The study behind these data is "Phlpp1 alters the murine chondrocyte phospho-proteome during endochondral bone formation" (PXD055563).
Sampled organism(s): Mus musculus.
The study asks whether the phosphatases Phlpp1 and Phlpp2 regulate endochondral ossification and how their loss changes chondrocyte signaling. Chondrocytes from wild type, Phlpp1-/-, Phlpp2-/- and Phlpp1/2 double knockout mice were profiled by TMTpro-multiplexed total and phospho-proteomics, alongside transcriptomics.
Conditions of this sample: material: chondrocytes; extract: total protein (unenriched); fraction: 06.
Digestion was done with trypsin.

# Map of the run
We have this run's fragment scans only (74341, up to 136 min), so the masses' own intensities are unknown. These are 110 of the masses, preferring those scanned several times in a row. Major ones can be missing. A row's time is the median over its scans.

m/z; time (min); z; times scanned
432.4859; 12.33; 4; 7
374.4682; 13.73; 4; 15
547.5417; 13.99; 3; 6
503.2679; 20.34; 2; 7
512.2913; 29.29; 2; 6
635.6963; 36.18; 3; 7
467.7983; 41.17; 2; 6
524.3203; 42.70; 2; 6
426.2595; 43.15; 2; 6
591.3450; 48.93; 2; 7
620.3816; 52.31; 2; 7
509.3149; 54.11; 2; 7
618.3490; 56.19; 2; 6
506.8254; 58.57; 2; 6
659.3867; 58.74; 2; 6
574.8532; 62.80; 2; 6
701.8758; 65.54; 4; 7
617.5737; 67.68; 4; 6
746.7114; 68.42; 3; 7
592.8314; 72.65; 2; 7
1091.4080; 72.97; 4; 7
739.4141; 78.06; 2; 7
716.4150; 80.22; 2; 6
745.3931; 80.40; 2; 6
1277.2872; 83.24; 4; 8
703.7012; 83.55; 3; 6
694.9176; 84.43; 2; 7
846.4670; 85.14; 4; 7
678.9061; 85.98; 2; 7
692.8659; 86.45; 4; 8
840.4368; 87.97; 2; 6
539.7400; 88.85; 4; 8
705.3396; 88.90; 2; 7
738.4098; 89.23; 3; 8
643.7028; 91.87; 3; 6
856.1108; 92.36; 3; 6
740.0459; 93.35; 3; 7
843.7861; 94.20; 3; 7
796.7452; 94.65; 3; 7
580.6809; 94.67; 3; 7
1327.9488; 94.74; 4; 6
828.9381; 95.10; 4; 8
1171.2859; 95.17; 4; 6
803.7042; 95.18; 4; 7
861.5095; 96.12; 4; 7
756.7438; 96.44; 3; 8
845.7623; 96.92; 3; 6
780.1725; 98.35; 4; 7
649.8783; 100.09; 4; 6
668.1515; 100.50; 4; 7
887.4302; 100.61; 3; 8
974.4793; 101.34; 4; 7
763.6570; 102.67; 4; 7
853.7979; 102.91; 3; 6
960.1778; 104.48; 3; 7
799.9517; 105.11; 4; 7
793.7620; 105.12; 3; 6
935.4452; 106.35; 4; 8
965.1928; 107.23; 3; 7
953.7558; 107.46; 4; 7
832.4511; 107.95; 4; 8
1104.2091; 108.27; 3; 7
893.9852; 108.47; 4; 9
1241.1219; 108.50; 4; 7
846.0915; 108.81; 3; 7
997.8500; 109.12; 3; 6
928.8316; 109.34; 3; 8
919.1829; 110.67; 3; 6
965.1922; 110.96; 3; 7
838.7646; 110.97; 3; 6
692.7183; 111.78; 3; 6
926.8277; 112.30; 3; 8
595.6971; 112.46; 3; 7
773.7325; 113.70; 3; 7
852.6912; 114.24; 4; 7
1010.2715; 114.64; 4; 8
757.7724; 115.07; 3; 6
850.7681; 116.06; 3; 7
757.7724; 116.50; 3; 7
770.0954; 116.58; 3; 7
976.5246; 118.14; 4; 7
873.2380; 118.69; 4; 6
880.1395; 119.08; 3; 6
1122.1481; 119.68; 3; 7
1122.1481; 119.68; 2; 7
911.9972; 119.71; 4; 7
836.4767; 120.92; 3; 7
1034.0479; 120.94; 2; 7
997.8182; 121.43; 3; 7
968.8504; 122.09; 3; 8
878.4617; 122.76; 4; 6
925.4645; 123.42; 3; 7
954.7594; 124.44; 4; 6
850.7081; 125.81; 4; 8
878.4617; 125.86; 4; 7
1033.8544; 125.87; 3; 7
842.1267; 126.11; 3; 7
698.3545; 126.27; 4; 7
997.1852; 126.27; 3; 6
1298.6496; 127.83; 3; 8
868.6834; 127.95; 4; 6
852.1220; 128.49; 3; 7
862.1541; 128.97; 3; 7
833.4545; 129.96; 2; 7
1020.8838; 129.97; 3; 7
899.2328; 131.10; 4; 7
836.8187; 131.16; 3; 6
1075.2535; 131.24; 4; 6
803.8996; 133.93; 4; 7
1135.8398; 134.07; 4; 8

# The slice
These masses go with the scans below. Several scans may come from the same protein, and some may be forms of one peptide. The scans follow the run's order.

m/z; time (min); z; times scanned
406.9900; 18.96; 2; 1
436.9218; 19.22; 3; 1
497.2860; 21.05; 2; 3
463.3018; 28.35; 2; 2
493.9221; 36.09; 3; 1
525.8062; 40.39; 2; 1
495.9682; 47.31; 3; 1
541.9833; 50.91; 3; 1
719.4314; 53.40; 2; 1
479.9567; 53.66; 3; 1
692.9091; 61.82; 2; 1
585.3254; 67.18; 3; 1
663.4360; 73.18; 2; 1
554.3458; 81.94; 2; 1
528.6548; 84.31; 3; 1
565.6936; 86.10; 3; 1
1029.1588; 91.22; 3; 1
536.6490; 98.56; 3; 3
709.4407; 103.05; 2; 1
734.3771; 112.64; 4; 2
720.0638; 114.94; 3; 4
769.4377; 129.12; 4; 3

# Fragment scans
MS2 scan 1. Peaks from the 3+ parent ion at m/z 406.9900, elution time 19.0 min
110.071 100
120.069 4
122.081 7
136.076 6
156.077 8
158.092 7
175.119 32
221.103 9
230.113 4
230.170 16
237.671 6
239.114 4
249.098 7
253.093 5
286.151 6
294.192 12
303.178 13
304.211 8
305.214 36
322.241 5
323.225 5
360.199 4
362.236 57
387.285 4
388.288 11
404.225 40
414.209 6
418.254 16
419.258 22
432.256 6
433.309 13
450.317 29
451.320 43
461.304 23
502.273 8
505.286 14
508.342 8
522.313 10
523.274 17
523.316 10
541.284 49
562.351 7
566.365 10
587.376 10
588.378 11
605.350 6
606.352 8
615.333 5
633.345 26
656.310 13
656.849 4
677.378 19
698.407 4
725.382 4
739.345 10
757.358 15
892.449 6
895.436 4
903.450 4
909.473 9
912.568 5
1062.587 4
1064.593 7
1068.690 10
Ranking: none found

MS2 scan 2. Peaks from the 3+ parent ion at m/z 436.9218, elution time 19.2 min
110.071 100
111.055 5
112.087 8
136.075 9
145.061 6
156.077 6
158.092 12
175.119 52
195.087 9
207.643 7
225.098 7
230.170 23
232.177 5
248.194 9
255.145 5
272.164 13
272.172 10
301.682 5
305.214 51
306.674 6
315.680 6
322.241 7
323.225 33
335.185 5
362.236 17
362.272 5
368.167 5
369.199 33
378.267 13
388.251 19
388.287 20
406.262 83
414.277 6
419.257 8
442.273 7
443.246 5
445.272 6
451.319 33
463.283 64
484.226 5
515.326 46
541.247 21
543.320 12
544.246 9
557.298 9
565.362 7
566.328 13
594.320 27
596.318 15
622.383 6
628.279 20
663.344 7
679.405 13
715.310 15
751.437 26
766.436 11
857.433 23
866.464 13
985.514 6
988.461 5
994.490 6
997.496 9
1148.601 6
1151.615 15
Ranking:
#1 [+304.2071]-THSGGNK[+304.2071] - very strong, 99%
Source protein: Zinc finger FYVE domain-containing protein 1 (Zfyve1, Q810J8)
Peak annotations: 110.071 (imm H), 406.262 (b1), 305.214 (cleaved tag), 515.326 (a2), 451.319 (y1), 378.267 (a1), 679.405 (y4), 272.164 (b2(2+)), 543.320 (b2), 766.436 (y5), 565.362 (y2), 315.680 (b3(2+)), 306.674 (b3-18(2+)), 622.383 (y3), 443.246 (y6-18(2+)), 335.185 (b4-18(2+))

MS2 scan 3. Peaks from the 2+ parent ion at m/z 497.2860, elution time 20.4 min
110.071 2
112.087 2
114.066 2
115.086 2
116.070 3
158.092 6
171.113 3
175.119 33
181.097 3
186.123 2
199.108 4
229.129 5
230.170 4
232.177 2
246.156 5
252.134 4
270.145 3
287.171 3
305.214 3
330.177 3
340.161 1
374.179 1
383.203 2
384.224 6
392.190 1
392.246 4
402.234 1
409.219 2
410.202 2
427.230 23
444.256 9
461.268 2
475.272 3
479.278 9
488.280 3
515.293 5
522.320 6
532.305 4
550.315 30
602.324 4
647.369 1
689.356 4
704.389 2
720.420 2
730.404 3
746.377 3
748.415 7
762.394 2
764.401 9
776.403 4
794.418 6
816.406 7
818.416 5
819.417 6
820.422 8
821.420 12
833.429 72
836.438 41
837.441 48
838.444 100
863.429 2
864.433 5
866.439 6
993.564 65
Ranking:
#1 [+304.2071]-SSAPTAR - very strong, 99%
Source protein: Pre-mRNA-processing factor 6 (Prpf6, Q91YR7)
Peak annotations: 993.564 (prec), 175.119 (y1), 550.315 (b3), 427.230 (y4-17), 479.278 (b2), 444.256 (y4), 748.415 (b5), 158.092 (y1-17), 522.320 (a3), 229.129 (y2-17), 246.156 (y2), 515.293 (y5), 602.324 (y6), 252.134 (APT-18 internal), 392.246 (b1), 532.305 (b3-18), 270.145 (APT internal), 305.214 (cleaved tag), 488.280 (prec-18(2+)), 730.404 (b5-18), 330.177 (y3-17), 461.268 (b2-18), 720.420 (a5), 112.087 (imm R-17), 647.369 (b4)

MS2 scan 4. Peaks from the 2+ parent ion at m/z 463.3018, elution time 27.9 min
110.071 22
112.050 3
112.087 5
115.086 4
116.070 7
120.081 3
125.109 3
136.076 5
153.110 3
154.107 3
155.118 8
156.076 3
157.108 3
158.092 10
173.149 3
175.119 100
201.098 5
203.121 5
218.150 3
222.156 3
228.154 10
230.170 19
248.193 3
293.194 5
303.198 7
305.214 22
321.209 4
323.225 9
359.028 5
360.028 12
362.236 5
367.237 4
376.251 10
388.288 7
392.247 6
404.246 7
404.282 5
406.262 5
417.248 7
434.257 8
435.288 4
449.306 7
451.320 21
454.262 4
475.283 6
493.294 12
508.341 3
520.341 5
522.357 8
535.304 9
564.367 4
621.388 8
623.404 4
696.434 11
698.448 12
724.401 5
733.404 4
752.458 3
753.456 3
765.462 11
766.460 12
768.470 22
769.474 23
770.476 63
Ranking: no confident match

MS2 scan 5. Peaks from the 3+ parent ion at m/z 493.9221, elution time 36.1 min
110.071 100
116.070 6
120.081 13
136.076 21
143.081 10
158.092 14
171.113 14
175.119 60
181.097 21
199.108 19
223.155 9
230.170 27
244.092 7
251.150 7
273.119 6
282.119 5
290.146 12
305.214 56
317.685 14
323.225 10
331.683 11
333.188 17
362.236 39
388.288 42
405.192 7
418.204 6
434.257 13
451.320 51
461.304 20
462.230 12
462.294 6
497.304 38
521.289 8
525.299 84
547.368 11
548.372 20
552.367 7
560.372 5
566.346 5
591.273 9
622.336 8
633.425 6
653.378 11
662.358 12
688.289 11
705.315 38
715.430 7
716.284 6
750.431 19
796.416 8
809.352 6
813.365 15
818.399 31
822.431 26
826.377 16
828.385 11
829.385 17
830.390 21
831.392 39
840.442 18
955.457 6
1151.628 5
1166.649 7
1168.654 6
Ranking:
#1 [+304.2071]-GYHLNEEGTR - very strong, 99%
Source protein: Fibulin-1 (Fbln1, Q08879)
Peak annotations: 110.071 (imm H), 525.299 (b2), 175.119 (y1), 305.214 (cleaved tag), 362.236 (b1), 705.315 (y6), 497.304 (a2), 818.399 (y7), 136.076 (imm Y), 333.188 (y3), 158.092 (y1-17), 662.358 (b3), 462.230 (y4), 688.289 (y6-17), 331.683 (b3(2+)), 223.155 (HL-28 internal), 591.273 (y5), 244.092 (NE internal), 251.150 (HL internal), 955.457 (y8)

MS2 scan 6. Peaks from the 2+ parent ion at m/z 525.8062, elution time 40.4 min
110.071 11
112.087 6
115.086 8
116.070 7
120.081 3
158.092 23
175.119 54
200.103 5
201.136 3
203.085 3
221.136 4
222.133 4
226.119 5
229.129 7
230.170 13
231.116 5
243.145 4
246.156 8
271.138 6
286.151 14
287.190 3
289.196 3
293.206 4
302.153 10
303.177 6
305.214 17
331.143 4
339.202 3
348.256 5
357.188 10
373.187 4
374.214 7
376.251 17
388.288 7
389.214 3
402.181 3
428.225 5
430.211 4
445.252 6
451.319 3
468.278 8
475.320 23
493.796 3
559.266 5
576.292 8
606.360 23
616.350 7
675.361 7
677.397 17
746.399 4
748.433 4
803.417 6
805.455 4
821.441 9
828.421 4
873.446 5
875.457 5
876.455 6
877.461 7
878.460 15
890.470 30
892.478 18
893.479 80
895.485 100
Ranking:
#1 [+304.2071]-AVMAAGAR - very strong, 99%
Source protein: Sarcosine dehydrogenase, mitochondrial (Sardh, Q99LB7)
Peak annotations: 175.119 (y1), 158.092 (y1-17), 475.320 (b2), 606.360 (b3), 376.251 (b1), 305.214 (cleaved tag), 677.397 (b4), 286.151 (y3-17), 357.188 (y4-17), 302.153 (VMA internal), 576.292 (y6), 246.156 (y2), 374.214 (y4), 675.361 (y7), 229.129 (y2-17), 303.177 (y3), 112.087 (imm R-17), 271.138 (AAGA internal), 445.252 (y5), 200.103 (AAG internal), 348.256 (a1), 428.225 (y5-17), 559.266 (y6-17), 805.455 (b6), 748.433 (b5), 331.143 (MAAG internal)

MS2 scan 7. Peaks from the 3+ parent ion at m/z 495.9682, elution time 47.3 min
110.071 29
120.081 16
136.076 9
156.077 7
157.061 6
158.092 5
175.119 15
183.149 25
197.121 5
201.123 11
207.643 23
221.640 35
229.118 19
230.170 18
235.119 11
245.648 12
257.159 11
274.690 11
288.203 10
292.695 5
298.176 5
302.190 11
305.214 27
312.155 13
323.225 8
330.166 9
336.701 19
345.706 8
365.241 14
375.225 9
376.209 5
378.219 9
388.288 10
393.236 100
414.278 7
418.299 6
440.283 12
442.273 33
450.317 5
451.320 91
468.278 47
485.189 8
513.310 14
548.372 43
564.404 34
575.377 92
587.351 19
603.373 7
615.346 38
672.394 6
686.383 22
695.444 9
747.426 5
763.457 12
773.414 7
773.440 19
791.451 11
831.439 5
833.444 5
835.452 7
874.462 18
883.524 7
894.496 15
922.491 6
Ranking: not identified

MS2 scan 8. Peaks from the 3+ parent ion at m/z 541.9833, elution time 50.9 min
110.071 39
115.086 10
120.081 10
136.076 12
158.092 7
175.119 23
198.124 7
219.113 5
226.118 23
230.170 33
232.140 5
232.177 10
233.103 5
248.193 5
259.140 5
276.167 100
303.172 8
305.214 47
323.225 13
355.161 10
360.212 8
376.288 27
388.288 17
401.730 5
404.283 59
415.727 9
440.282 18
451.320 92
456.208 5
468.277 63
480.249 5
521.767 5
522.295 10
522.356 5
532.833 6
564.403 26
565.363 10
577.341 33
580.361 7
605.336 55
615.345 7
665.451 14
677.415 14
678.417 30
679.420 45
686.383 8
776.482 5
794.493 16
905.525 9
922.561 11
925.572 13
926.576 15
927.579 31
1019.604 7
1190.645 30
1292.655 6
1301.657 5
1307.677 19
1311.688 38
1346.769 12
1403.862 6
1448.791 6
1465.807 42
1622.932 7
Ranking:
#1 [+304.2071]-YHPQETLK[+304.2071] - very strong, 99%
Source protein: Nuclear factor 1 A-type (Nfia, Q02780)
Peak annotations: 451.320 (y1), 468.277 (b1), 605.336 (b2), 305.214 (cleaved tag), 110.071 (imm H), 577.341 (a2), 564.403 (y2), 440.282 (a1), 794.493 (y4), 665.451 (y3), 136.076 (imm Y), 355.161 (PQE internal), 905.525 (y5-17), 415.727 (b4(2+)), 303.172 (b2(2+)), 1019.604 (y6), 480.249 (b5(2+)), 521.767 (b6-18(2+)), 776.482 (y4-18), 456.208 (PQET internal)

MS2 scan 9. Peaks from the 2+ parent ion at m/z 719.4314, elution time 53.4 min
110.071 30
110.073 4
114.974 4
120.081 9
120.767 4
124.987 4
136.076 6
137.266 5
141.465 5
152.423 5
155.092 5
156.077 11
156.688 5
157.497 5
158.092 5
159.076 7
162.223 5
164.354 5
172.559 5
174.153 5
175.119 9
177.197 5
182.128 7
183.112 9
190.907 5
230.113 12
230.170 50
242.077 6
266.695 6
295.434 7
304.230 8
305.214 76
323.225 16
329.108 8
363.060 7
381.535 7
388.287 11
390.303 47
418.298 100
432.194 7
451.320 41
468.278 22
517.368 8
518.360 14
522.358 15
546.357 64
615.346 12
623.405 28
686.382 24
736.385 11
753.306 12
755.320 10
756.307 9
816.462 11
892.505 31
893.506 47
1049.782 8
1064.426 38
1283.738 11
Ranking:
#1 [+304.2071]-LQPGDTAK[+304.2071] - strong, 90%
Source protein: Pre-mRNA-processing factor 6 (Prpf6, Q91YR7)
Peak annotations: 418.298 (b1), 305.214 (cleaved tag), 546.357 (b2), 390.303 (a1), 451.320 (y1), 892.505 (y6), 623.405 (y3), 522.358 (y2), 518.360 (a2)

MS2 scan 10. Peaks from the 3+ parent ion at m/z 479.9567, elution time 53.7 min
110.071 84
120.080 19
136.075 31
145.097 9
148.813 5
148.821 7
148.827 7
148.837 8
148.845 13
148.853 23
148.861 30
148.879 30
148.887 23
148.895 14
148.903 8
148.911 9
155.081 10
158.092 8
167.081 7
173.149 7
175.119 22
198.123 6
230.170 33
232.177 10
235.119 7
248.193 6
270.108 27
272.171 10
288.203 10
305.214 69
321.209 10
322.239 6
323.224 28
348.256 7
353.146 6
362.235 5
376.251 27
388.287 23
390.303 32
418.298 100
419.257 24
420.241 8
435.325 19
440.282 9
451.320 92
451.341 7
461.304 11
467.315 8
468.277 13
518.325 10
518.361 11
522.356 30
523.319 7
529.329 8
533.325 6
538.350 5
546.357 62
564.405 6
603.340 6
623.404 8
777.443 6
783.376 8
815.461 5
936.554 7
Same neutral mass as scan 9, at another charge and at about the same time. The peaks in common include scan 9's b1, b2, y1, y2 and y3.
Ranking:
#1 [+304.2071]-LQPGDTAK[+304.2071] - strong, 95%
Source protein: Pre-mRNA-processing factor 6 (Prpf6, Q91YR7)
Peak annotations: 418.298 (b1), 451.320 (y1), 305.214 (cleaved tag), 546.357 (b2), 390.303 (a1), 522.356 (y2), 270.108 (PGD internal), 518.361 (a2), 529.329 (b2-17), 623.404 (y3), 777.443 (y5-18), 815.461 (b5)

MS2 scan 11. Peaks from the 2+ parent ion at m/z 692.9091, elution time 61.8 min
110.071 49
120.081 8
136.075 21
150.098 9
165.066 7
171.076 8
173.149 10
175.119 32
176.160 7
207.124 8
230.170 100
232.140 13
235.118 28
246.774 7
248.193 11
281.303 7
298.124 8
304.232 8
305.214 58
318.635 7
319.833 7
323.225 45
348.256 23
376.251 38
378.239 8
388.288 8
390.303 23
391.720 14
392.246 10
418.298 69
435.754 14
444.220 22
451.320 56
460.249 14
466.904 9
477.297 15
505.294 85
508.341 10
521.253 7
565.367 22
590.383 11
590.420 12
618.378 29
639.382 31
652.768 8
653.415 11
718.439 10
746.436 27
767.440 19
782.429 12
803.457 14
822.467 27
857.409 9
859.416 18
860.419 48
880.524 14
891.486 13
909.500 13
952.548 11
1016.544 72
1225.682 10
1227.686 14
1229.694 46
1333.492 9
Ranking:
#1 [+304.2071]-AEIQGMK[+304.2071] - very strong, 99%
Source protein: Guided entry of tail-anchored proteins factor 1 (Get1, Q8K0D7)
Peak annotations: 505.294 (b2), 305.214 (cleaved tag), 451.320 (y1), 376.251 (b1), 639.382 (y3), 618.378 (b3), 746.436 (b4), 348.256 (a1), 767.440 (y4), 477.297 (a2), 880.524 (y5), 803.457 (b5), 590.383 (a3), 718.439 (a4)

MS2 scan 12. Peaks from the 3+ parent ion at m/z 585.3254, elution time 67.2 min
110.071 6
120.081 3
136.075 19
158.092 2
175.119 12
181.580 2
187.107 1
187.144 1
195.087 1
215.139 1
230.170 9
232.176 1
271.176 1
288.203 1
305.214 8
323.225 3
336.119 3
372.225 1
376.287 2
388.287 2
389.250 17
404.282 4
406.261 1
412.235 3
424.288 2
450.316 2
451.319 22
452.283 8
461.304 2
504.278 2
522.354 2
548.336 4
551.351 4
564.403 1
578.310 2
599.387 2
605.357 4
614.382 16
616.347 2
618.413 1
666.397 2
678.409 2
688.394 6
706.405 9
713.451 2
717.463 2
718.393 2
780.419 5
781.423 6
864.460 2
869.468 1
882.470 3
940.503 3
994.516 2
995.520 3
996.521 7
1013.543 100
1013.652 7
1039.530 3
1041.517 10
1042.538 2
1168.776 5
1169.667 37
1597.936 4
Ranking:
#1 [+304.2071]-VGSGTYGDVYK[+304.2071] - very strong, 99%
Source protein: Mitogen-activated protein kinase kinase kinase kinase 5 (Map4k5, Q8BPM2)
Peak annotations: 451.319 (y1), 136.075 (imm Y), 614.382 (y2), 1041.517 (b8), 706.405 (b5), 305.214 (cleaved tag), 688.394 (b5-18), 404.282 (b1), 605.357 (b4), 548.336 (b3), 336.119 (YGD internal), 461.304 (b2), 678.409 (a5), 376.287 (a1), 713.451 (y3), 869.468 (b6)

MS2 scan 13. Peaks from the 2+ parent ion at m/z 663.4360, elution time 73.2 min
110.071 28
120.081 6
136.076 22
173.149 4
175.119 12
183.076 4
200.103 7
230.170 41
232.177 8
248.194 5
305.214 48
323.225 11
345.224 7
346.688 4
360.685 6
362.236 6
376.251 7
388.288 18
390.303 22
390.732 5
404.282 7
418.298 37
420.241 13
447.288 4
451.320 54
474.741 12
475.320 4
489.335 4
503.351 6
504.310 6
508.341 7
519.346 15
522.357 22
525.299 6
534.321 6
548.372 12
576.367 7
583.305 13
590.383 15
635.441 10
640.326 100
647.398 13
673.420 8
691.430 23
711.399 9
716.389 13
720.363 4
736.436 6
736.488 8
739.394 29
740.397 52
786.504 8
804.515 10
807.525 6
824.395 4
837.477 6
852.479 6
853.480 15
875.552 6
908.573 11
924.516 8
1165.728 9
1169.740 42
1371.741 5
Ranking:
#1 [+304.2071]-ITATIAK[+304.2071] - very strong, 99%
Source protein: Mitogen-activated protein kinase kinase kinase kinase 5 (Map4k5, Q8BPM2) (or a close relative)
Peak annotations: 451.320 (y1), 305.214 (cleaved tag), 418.298 (b1), 691.430 (b4), 522.357 (y2), 390.303 (a1), 519.346 (b2), 590.383 (b3), 908.573 (y6), 804.515 (b5), 635.441 (y3), 736.488 (y4), 673.420 (b4-18), 786.504 (b5-18), 807.525 (y5), 875.552 (b6)

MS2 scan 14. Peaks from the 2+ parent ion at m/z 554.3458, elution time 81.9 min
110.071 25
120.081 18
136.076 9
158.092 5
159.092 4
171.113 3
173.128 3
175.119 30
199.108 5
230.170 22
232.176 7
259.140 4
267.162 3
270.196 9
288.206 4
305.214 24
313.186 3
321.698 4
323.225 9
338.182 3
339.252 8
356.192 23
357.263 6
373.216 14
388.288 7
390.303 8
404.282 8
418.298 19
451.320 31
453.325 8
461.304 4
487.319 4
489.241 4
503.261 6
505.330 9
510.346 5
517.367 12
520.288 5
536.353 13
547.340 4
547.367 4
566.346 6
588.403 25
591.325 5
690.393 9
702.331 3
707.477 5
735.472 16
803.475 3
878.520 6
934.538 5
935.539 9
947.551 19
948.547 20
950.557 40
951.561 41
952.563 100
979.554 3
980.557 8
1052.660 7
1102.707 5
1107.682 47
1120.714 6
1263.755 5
Ranking:
#1 [+304.2071]-LVAFPTR - very strong, 99%
Source protein: Guided entry of tail-anchored proteins factor 1 (Get1, Q8K0D7)
Peak annotations: 1107.682 (prec), 175.119 (y1), 588.403 (b3), 305.214 (cleaved tag), 356.192 (y3-17), 418.298 (b1), 120.081 (imm F), 735.472 (b4), 373.216 (y3), 517.367 (b2), 690.393 (y6), 390.303 (a1), 503.261 (y4-17), 591.325 (y5), 520.288 (y4), 707.477 (a4), 158.092 (y1-17), 259.140 (y2-17)

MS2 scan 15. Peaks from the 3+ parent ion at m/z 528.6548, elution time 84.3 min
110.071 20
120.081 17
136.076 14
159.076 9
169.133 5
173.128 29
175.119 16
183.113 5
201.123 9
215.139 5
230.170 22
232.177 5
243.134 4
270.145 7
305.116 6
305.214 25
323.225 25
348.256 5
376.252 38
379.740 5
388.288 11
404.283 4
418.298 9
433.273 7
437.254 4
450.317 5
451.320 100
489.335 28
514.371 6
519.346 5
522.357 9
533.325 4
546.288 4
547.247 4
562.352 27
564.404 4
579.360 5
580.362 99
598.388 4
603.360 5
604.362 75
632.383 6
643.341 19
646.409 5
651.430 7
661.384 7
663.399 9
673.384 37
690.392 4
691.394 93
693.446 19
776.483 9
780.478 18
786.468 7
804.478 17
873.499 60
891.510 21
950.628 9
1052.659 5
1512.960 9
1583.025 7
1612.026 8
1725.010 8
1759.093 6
Ranking:
#1 [+304.2071]-AIDSLSIEK[+304.2071] - very strong, 99%
Source protein: Sarcosine dehydrogenase, mitochondrial (Sardh, Q99LB7)
Peak annotations: 451.320 (y1), 580.362 (y2), 691.394 (b4), 604.362 (b3), 873.499 (b6-18), 376.252 (b1), 673.384 (b4-18), 173.128 (SL-28 internal), 489.335 (b2), 562.352 (y2-18), 305.214 (cleaved tag), 891.510 (b6), 693.446 (y3), 780.478 (y4), 804.478 (b5), 776.483 (a5), 201.123 (SL internal), 663.399 (a4), 786.468 (b5-18), 348.256 (a1), 215.139 (IE-28 internal), 183.113 (SL-18 internal), 243.134 (IE internal)

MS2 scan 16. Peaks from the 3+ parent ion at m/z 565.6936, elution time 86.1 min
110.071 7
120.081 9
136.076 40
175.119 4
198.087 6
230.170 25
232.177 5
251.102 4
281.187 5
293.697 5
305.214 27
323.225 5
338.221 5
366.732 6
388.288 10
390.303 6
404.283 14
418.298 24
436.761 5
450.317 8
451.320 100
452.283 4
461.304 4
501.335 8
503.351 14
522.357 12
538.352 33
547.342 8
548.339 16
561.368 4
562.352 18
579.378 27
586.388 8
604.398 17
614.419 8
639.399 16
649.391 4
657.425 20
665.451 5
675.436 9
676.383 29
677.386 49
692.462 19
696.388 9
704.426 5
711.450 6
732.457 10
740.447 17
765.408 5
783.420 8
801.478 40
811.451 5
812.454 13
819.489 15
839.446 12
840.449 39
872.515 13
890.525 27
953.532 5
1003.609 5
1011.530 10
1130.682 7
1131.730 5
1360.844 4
Ranking:
#1 [+304.2071]-VVTAGSAILQK[+304.2071] - very strong, 99%
Source protein: Protein virilizer homolog (Virma, A2AIV2)
Peak annotations: 451.320 (y1), 801.478 (b6-18), 890.525 (b7), 579.378 (y2), 305.214 (cleaved tag), 657.425 (b4-18), 692.462 (y3), 562.352 (y2-17), 604.398 (b3), 819.489 (b6), 503.351 (b2), 404.283 (b1), 872.515 (b7-18), 732.457 (b5), 675.436 (b4), 586.388 (b3-18), 1003.609 (b8), 338.221 (y3-17(2+)), 561.368 (y2-18)
Looks chimeric with: [+304.2071]-LEEYITTSK[+304.2071] (3+), giving 538.352 (y2), 547.342 (b2), 639.399 (y3), 676.383 (b3), 740.447 (y4), 839.446 (b4)

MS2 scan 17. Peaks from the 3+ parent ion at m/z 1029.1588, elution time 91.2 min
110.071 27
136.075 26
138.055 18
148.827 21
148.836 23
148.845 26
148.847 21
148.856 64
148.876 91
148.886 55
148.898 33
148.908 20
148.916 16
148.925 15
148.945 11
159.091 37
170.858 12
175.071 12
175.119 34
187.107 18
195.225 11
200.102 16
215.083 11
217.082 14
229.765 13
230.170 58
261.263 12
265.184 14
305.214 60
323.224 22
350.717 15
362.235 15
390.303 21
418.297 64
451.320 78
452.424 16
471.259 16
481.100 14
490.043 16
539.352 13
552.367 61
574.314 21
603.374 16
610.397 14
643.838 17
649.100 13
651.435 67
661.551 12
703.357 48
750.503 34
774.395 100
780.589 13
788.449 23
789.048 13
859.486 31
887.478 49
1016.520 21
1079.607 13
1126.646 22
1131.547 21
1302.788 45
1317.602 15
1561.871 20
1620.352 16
Ranking:
#1 [+304.2071]-GPDEAIEDGEEGSEDDAEWVVTK[+304.2071] - very strong, 99%
Source protein: EH domain-containing protein 2 (Ehd2, Q8BH64)
Peak annotations: 774.395 (b5), 451.320 (y1), 651.435 (y3), 552.367 (y2), 305.214 (cleaved tag), 887.478 (b6), 703.357 (b4), 159.091 (imm W), 750.503 (y4), 859.486 (a6), 1016.520 (b7), 574.314 (b3), 1131.547 (b8), 362.235 (b1), 1317.602 (b10)

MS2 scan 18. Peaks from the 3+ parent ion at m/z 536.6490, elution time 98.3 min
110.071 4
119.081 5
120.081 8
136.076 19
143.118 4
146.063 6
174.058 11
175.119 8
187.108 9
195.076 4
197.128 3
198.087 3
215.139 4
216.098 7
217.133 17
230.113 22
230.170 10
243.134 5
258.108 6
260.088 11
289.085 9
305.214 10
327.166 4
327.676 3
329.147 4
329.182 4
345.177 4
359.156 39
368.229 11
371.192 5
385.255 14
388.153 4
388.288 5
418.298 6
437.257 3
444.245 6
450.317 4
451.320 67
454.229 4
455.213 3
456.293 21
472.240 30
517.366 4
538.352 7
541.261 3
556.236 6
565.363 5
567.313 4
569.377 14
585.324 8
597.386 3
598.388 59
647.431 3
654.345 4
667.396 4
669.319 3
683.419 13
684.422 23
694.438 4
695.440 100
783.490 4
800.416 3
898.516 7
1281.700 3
Ranking:
#1 TQEILSQLPFK[+304.2071] - very strong, 99%
Source protein: Glutaredoxin-1 (Glrx, Q9QUH0)
Peak annotations: 695.440 (y3), 451.320 (y1), 598.388 (y2), 359.156 (b3), 472.240 (b4), 230.113 (b2), 305.214 (cleaved tag), 585.324 (b5), 120.081 (imm F), 216.098 (SQ internal), 444.245 (a4), 258.108 (QE internal), 371.192 (QEI internal), 243.134 (EI internal), 215.139 (EI-28 internal), 454.229 (b4-18), 329.182 (LSQ internal), 654.345 (b6-18), 567.313 (b5-18), 455.213 (b4-17), 800.416 (b7), 198.087 (SQ-18 internal)

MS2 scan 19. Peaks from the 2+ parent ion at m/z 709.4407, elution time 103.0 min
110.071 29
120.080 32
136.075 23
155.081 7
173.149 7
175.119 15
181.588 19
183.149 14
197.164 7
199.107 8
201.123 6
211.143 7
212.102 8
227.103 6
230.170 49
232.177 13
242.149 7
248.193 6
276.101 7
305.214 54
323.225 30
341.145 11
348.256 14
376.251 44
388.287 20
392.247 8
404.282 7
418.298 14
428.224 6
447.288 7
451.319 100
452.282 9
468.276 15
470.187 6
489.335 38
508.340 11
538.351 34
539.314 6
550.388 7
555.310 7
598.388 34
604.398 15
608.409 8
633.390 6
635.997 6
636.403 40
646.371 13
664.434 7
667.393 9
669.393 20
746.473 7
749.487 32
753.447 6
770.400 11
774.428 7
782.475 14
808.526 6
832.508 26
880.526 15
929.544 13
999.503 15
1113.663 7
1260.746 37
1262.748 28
Ranking:
#1 [+304.2071]-ALFLMSK[+304.2071] - very strong, 99%
Source protein: Mitogen-activated protein kinase kinase kinase kinase 5 (Map4k5, Q8BPM2)
Peak annotations: 451.319 (y1), 305.214 (cleaved tag), 376.251 (b1), 636.403 (b3), 489.335 (b2), 538.351 (y2), 120.080 (imm F), 749.487 (b4), 669.393 (y3), 880.526 (b5), 348.256 (a1), 782.475 (y4), 929.544 (y5), 608.409 (a3)

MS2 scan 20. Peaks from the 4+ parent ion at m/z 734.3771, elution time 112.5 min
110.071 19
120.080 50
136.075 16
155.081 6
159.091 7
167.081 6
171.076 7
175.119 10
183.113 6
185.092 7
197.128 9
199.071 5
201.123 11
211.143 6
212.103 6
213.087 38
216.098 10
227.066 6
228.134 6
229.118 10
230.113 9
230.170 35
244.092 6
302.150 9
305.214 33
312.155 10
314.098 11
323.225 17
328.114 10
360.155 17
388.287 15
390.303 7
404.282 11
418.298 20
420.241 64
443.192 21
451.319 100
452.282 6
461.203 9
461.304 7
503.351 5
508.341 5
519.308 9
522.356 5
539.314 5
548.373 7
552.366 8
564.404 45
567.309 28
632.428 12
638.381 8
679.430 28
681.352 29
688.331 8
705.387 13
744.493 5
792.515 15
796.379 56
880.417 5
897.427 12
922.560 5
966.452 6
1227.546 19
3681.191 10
Ranking:
#1 [+304.2071]-DFNDTSQDPDFTQVVELDLK[+304.2071] - very strong, 99%
Source protein: Cytoplasmic aconitate hydratase (Aco1, P28271)
Peak annotations: 451.319 (y1), 420.241 (b1), 796.379 (b4), 120.080 (imm F), 564.404 (y2), 213.087 (DP internal), 305.214 (cleaved tag), 681.352 (b3), 679.430 (y3), 567.309 (b2), 1227.546 (b8), 360.155 (PDF internal), 792.515 (y4), 897.427 (b5), 201.123 (VE-28 internal), 328.114 (DPD internal), 216.098 (SQ internal), 229.118 (VE internal), 230.113 (TQ internal), 461.203 (PDFT internal), 688.331 (PDFTQV internal), 185.092 (DP-28 internal), 228.134 (QV internal), 212.103 (TQ-18 internal), 966.452 (b6-18), 244.092 (QD internal), 539.314 (a2)

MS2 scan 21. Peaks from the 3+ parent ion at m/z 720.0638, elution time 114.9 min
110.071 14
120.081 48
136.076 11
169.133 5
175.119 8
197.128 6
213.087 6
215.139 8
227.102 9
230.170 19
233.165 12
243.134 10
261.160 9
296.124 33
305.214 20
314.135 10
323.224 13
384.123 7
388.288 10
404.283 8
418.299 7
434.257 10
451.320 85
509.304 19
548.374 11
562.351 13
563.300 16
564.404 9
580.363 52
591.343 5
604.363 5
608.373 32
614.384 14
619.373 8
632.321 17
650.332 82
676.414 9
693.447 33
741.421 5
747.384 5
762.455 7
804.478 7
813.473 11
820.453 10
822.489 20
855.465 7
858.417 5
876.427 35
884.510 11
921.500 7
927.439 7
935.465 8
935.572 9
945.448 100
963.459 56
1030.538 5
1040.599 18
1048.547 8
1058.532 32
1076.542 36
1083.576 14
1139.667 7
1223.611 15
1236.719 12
Ranking:
#1 [+304.2071]-EESPESLFLELEK[+304.2071] - very strong, 99%
Source protein: Protein virilizer homolog (Virma, A2AIV2)
Peak annotations: 945.448 (b6-18), 451.320 (y1), 650.332 (b3), 963.459 (b6), 580.363 (y2), 120.081 (imm F), 1076.542 (b7), 876.427 (b5), 296.124 (ESP-18 internal), 693.447 (y3), 1058.532 (b7-18), 822.489 (y4), 305.214 (cleaved tag), 632.321 (b3-18), 563.300 (b2), 1223.611 (b8), 562.351 (y2-18), 233.165 (LF-28 internal), 243.134 (LE internal), 314.135 (ESP internal), 434.257 (b1), 935.572 (y5), 676.414 (y3-17), 227.102 (PE internal), 261.160 (LF internal), 935.465 (a6), 1048.547 (a7), 215.139 (LE-28 internal), 804.478 (y4-18), 858.417 (b5-18), 747.384 (b4)
Looks chimeric with: [+304.2071]-GFVPDTPVGVAHFLLQR (3+), giving 175.119 (y1), 509.304 (b2), 608.373 (b3), 813.473 (y6), 820.453 (b5), 884.510 (y7), 921.500 (b6), 1040.599 (y9), 1139.667 (y10), 1236.719 (y11)

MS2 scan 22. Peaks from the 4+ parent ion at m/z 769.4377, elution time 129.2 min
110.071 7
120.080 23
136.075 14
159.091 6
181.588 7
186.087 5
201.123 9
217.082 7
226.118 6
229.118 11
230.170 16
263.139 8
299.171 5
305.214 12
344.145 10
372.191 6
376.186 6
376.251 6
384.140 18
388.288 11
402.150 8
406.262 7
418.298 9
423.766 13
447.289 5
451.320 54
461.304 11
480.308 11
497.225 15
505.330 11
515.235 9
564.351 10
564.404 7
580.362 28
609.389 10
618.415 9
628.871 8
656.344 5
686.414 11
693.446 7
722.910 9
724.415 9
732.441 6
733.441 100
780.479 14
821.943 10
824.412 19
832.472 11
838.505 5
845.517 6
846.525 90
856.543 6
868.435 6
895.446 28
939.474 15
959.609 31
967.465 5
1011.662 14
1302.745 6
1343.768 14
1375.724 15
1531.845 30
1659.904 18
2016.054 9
Ranking:
#1 [+304.2071]-TVLDLIVEDLQSTSEDK[+304.2071]EK[+304.2071] - very strong, 99%
Source protein: Protein virilizer homolog (Virma, A2AIV2)
Peak annotations: 733.441 (b4), 846.525 (b5), 451.320 (y1), 959.609 (b6), 1531.845 (y8), 580.362 (y2), 1659.904 (y9), 1343.768 (y6), 305.214 (cleaved tag), 505.330 (b2), 229.118 (LD internal), 564.351 (y4(2+)), 344.145 (VED internal), 821.943 (y9-17(2+)), 201.123 (LD-28 internal), 618.415 (b3), 722.910 (y7(2+)), 628.871 (y5(2+)), 406.262 (b1), 217.082 (SE internal), 1302.745 (b9)

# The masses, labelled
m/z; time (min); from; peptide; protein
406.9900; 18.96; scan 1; unknown; -
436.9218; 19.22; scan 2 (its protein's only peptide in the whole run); [+304.2071]-THSGGNK[+304.2071]; Zfyve1 (rests on one peptide)
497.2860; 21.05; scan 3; [+304.2071]-SSAPTAR; Prpf6
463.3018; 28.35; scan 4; unknown; -
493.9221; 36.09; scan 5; [+304.2071]-GYHLNEEGTR; Fbln1
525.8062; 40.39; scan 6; [+304.2071]-AVMAAGAR; Sardh
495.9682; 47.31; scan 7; unknown; -
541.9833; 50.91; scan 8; [+304.2071]-YHPQETLK[+304.2071]; Nfia
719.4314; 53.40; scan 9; [+304.2071]-LQPGDTAK[+304.2071]; Prpf6
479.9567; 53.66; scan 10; [+304.2071]-LQPGDTAK[+304.2071]; Prpf6
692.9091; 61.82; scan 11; [+304.2071]-AEIQGMK[+304.2071]; Get1
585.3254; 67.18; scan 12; [+304.2071]-VGSGTYGDVYK[+304.2071]; Map4k5
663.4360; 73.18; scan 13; [+304.2071]-ITATIAK[+304.2071]; Map4k5 (or a close relative)
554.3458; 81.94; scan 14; [+304.2071]-LVAFPTR; Get1
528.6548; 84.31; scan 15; [+304.2071]-AIDSLSIEK[+304.2071]; Sardh
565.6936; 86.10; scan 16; [+304.2071]-VVTAGSAILQK[+304.2071]; Virma
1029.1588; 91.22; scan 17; [+304.2071]-GPDEAIEDGEEGSEDDAEWVVTK[+304.2071]; Ehd2
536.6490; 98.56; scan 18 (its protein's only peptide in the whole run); TQEILSQLPFK[+304.2071]; Glrx (rests on one peptide)
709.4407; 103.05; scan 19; [+304.2071]-ALFLMSK[+304.2071]; Map4k5
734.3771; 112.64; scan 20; [+304.2071]-DFNDTSQDPDFTQVVELDLK[+304.2071]; Aco1
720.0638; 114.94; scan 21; [+304.2071]-EESPESLFLELEK[+304.2071]; Virma
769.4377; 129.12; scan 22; [+304.2071]-TVLDLIVEDLQSTSEDK[+304.2071]EK[+304.2071]; Virma

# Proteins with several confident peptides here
- Scans 3, 9 and 10: 2 peptides of Pre-mRNA-processing factor 6 (Prpf6, Q91YR7). These scans cover residues 352-359 and 670-676 of its 941 residues.
- Scans 6 and 15: 2 peptides of Sarcosine dehydrogenase, mitochondrial (Sardh, Q99LB7). These scans cover residues 751-758 and 768-776 of its 919 residues.
- Scans 11 and 14: 2 peptides of Guided entry of tail-anchored proteins factor 1 (Get1, Q8K0D7). These scans cover residues 51-57 and 142-148 of its 174 residues.
- Scans 12, 13 and 19: 3 peptides of Mitogen-activated protein kinase kinase kinase kinase 5 (Map4k5, Q8BPM2). These scans cover residues 26-36, 165-171 and 226-232 of its 847 residues. 1 of the peptides could also come from a close relative.
- Scans 16, 21 and 22: 3 peptides of Protein virilizer homolog (Virma, A2AIV2). These scans cover residues 546-556, 1197-1215 and 1445-1457 of its 1811 residues.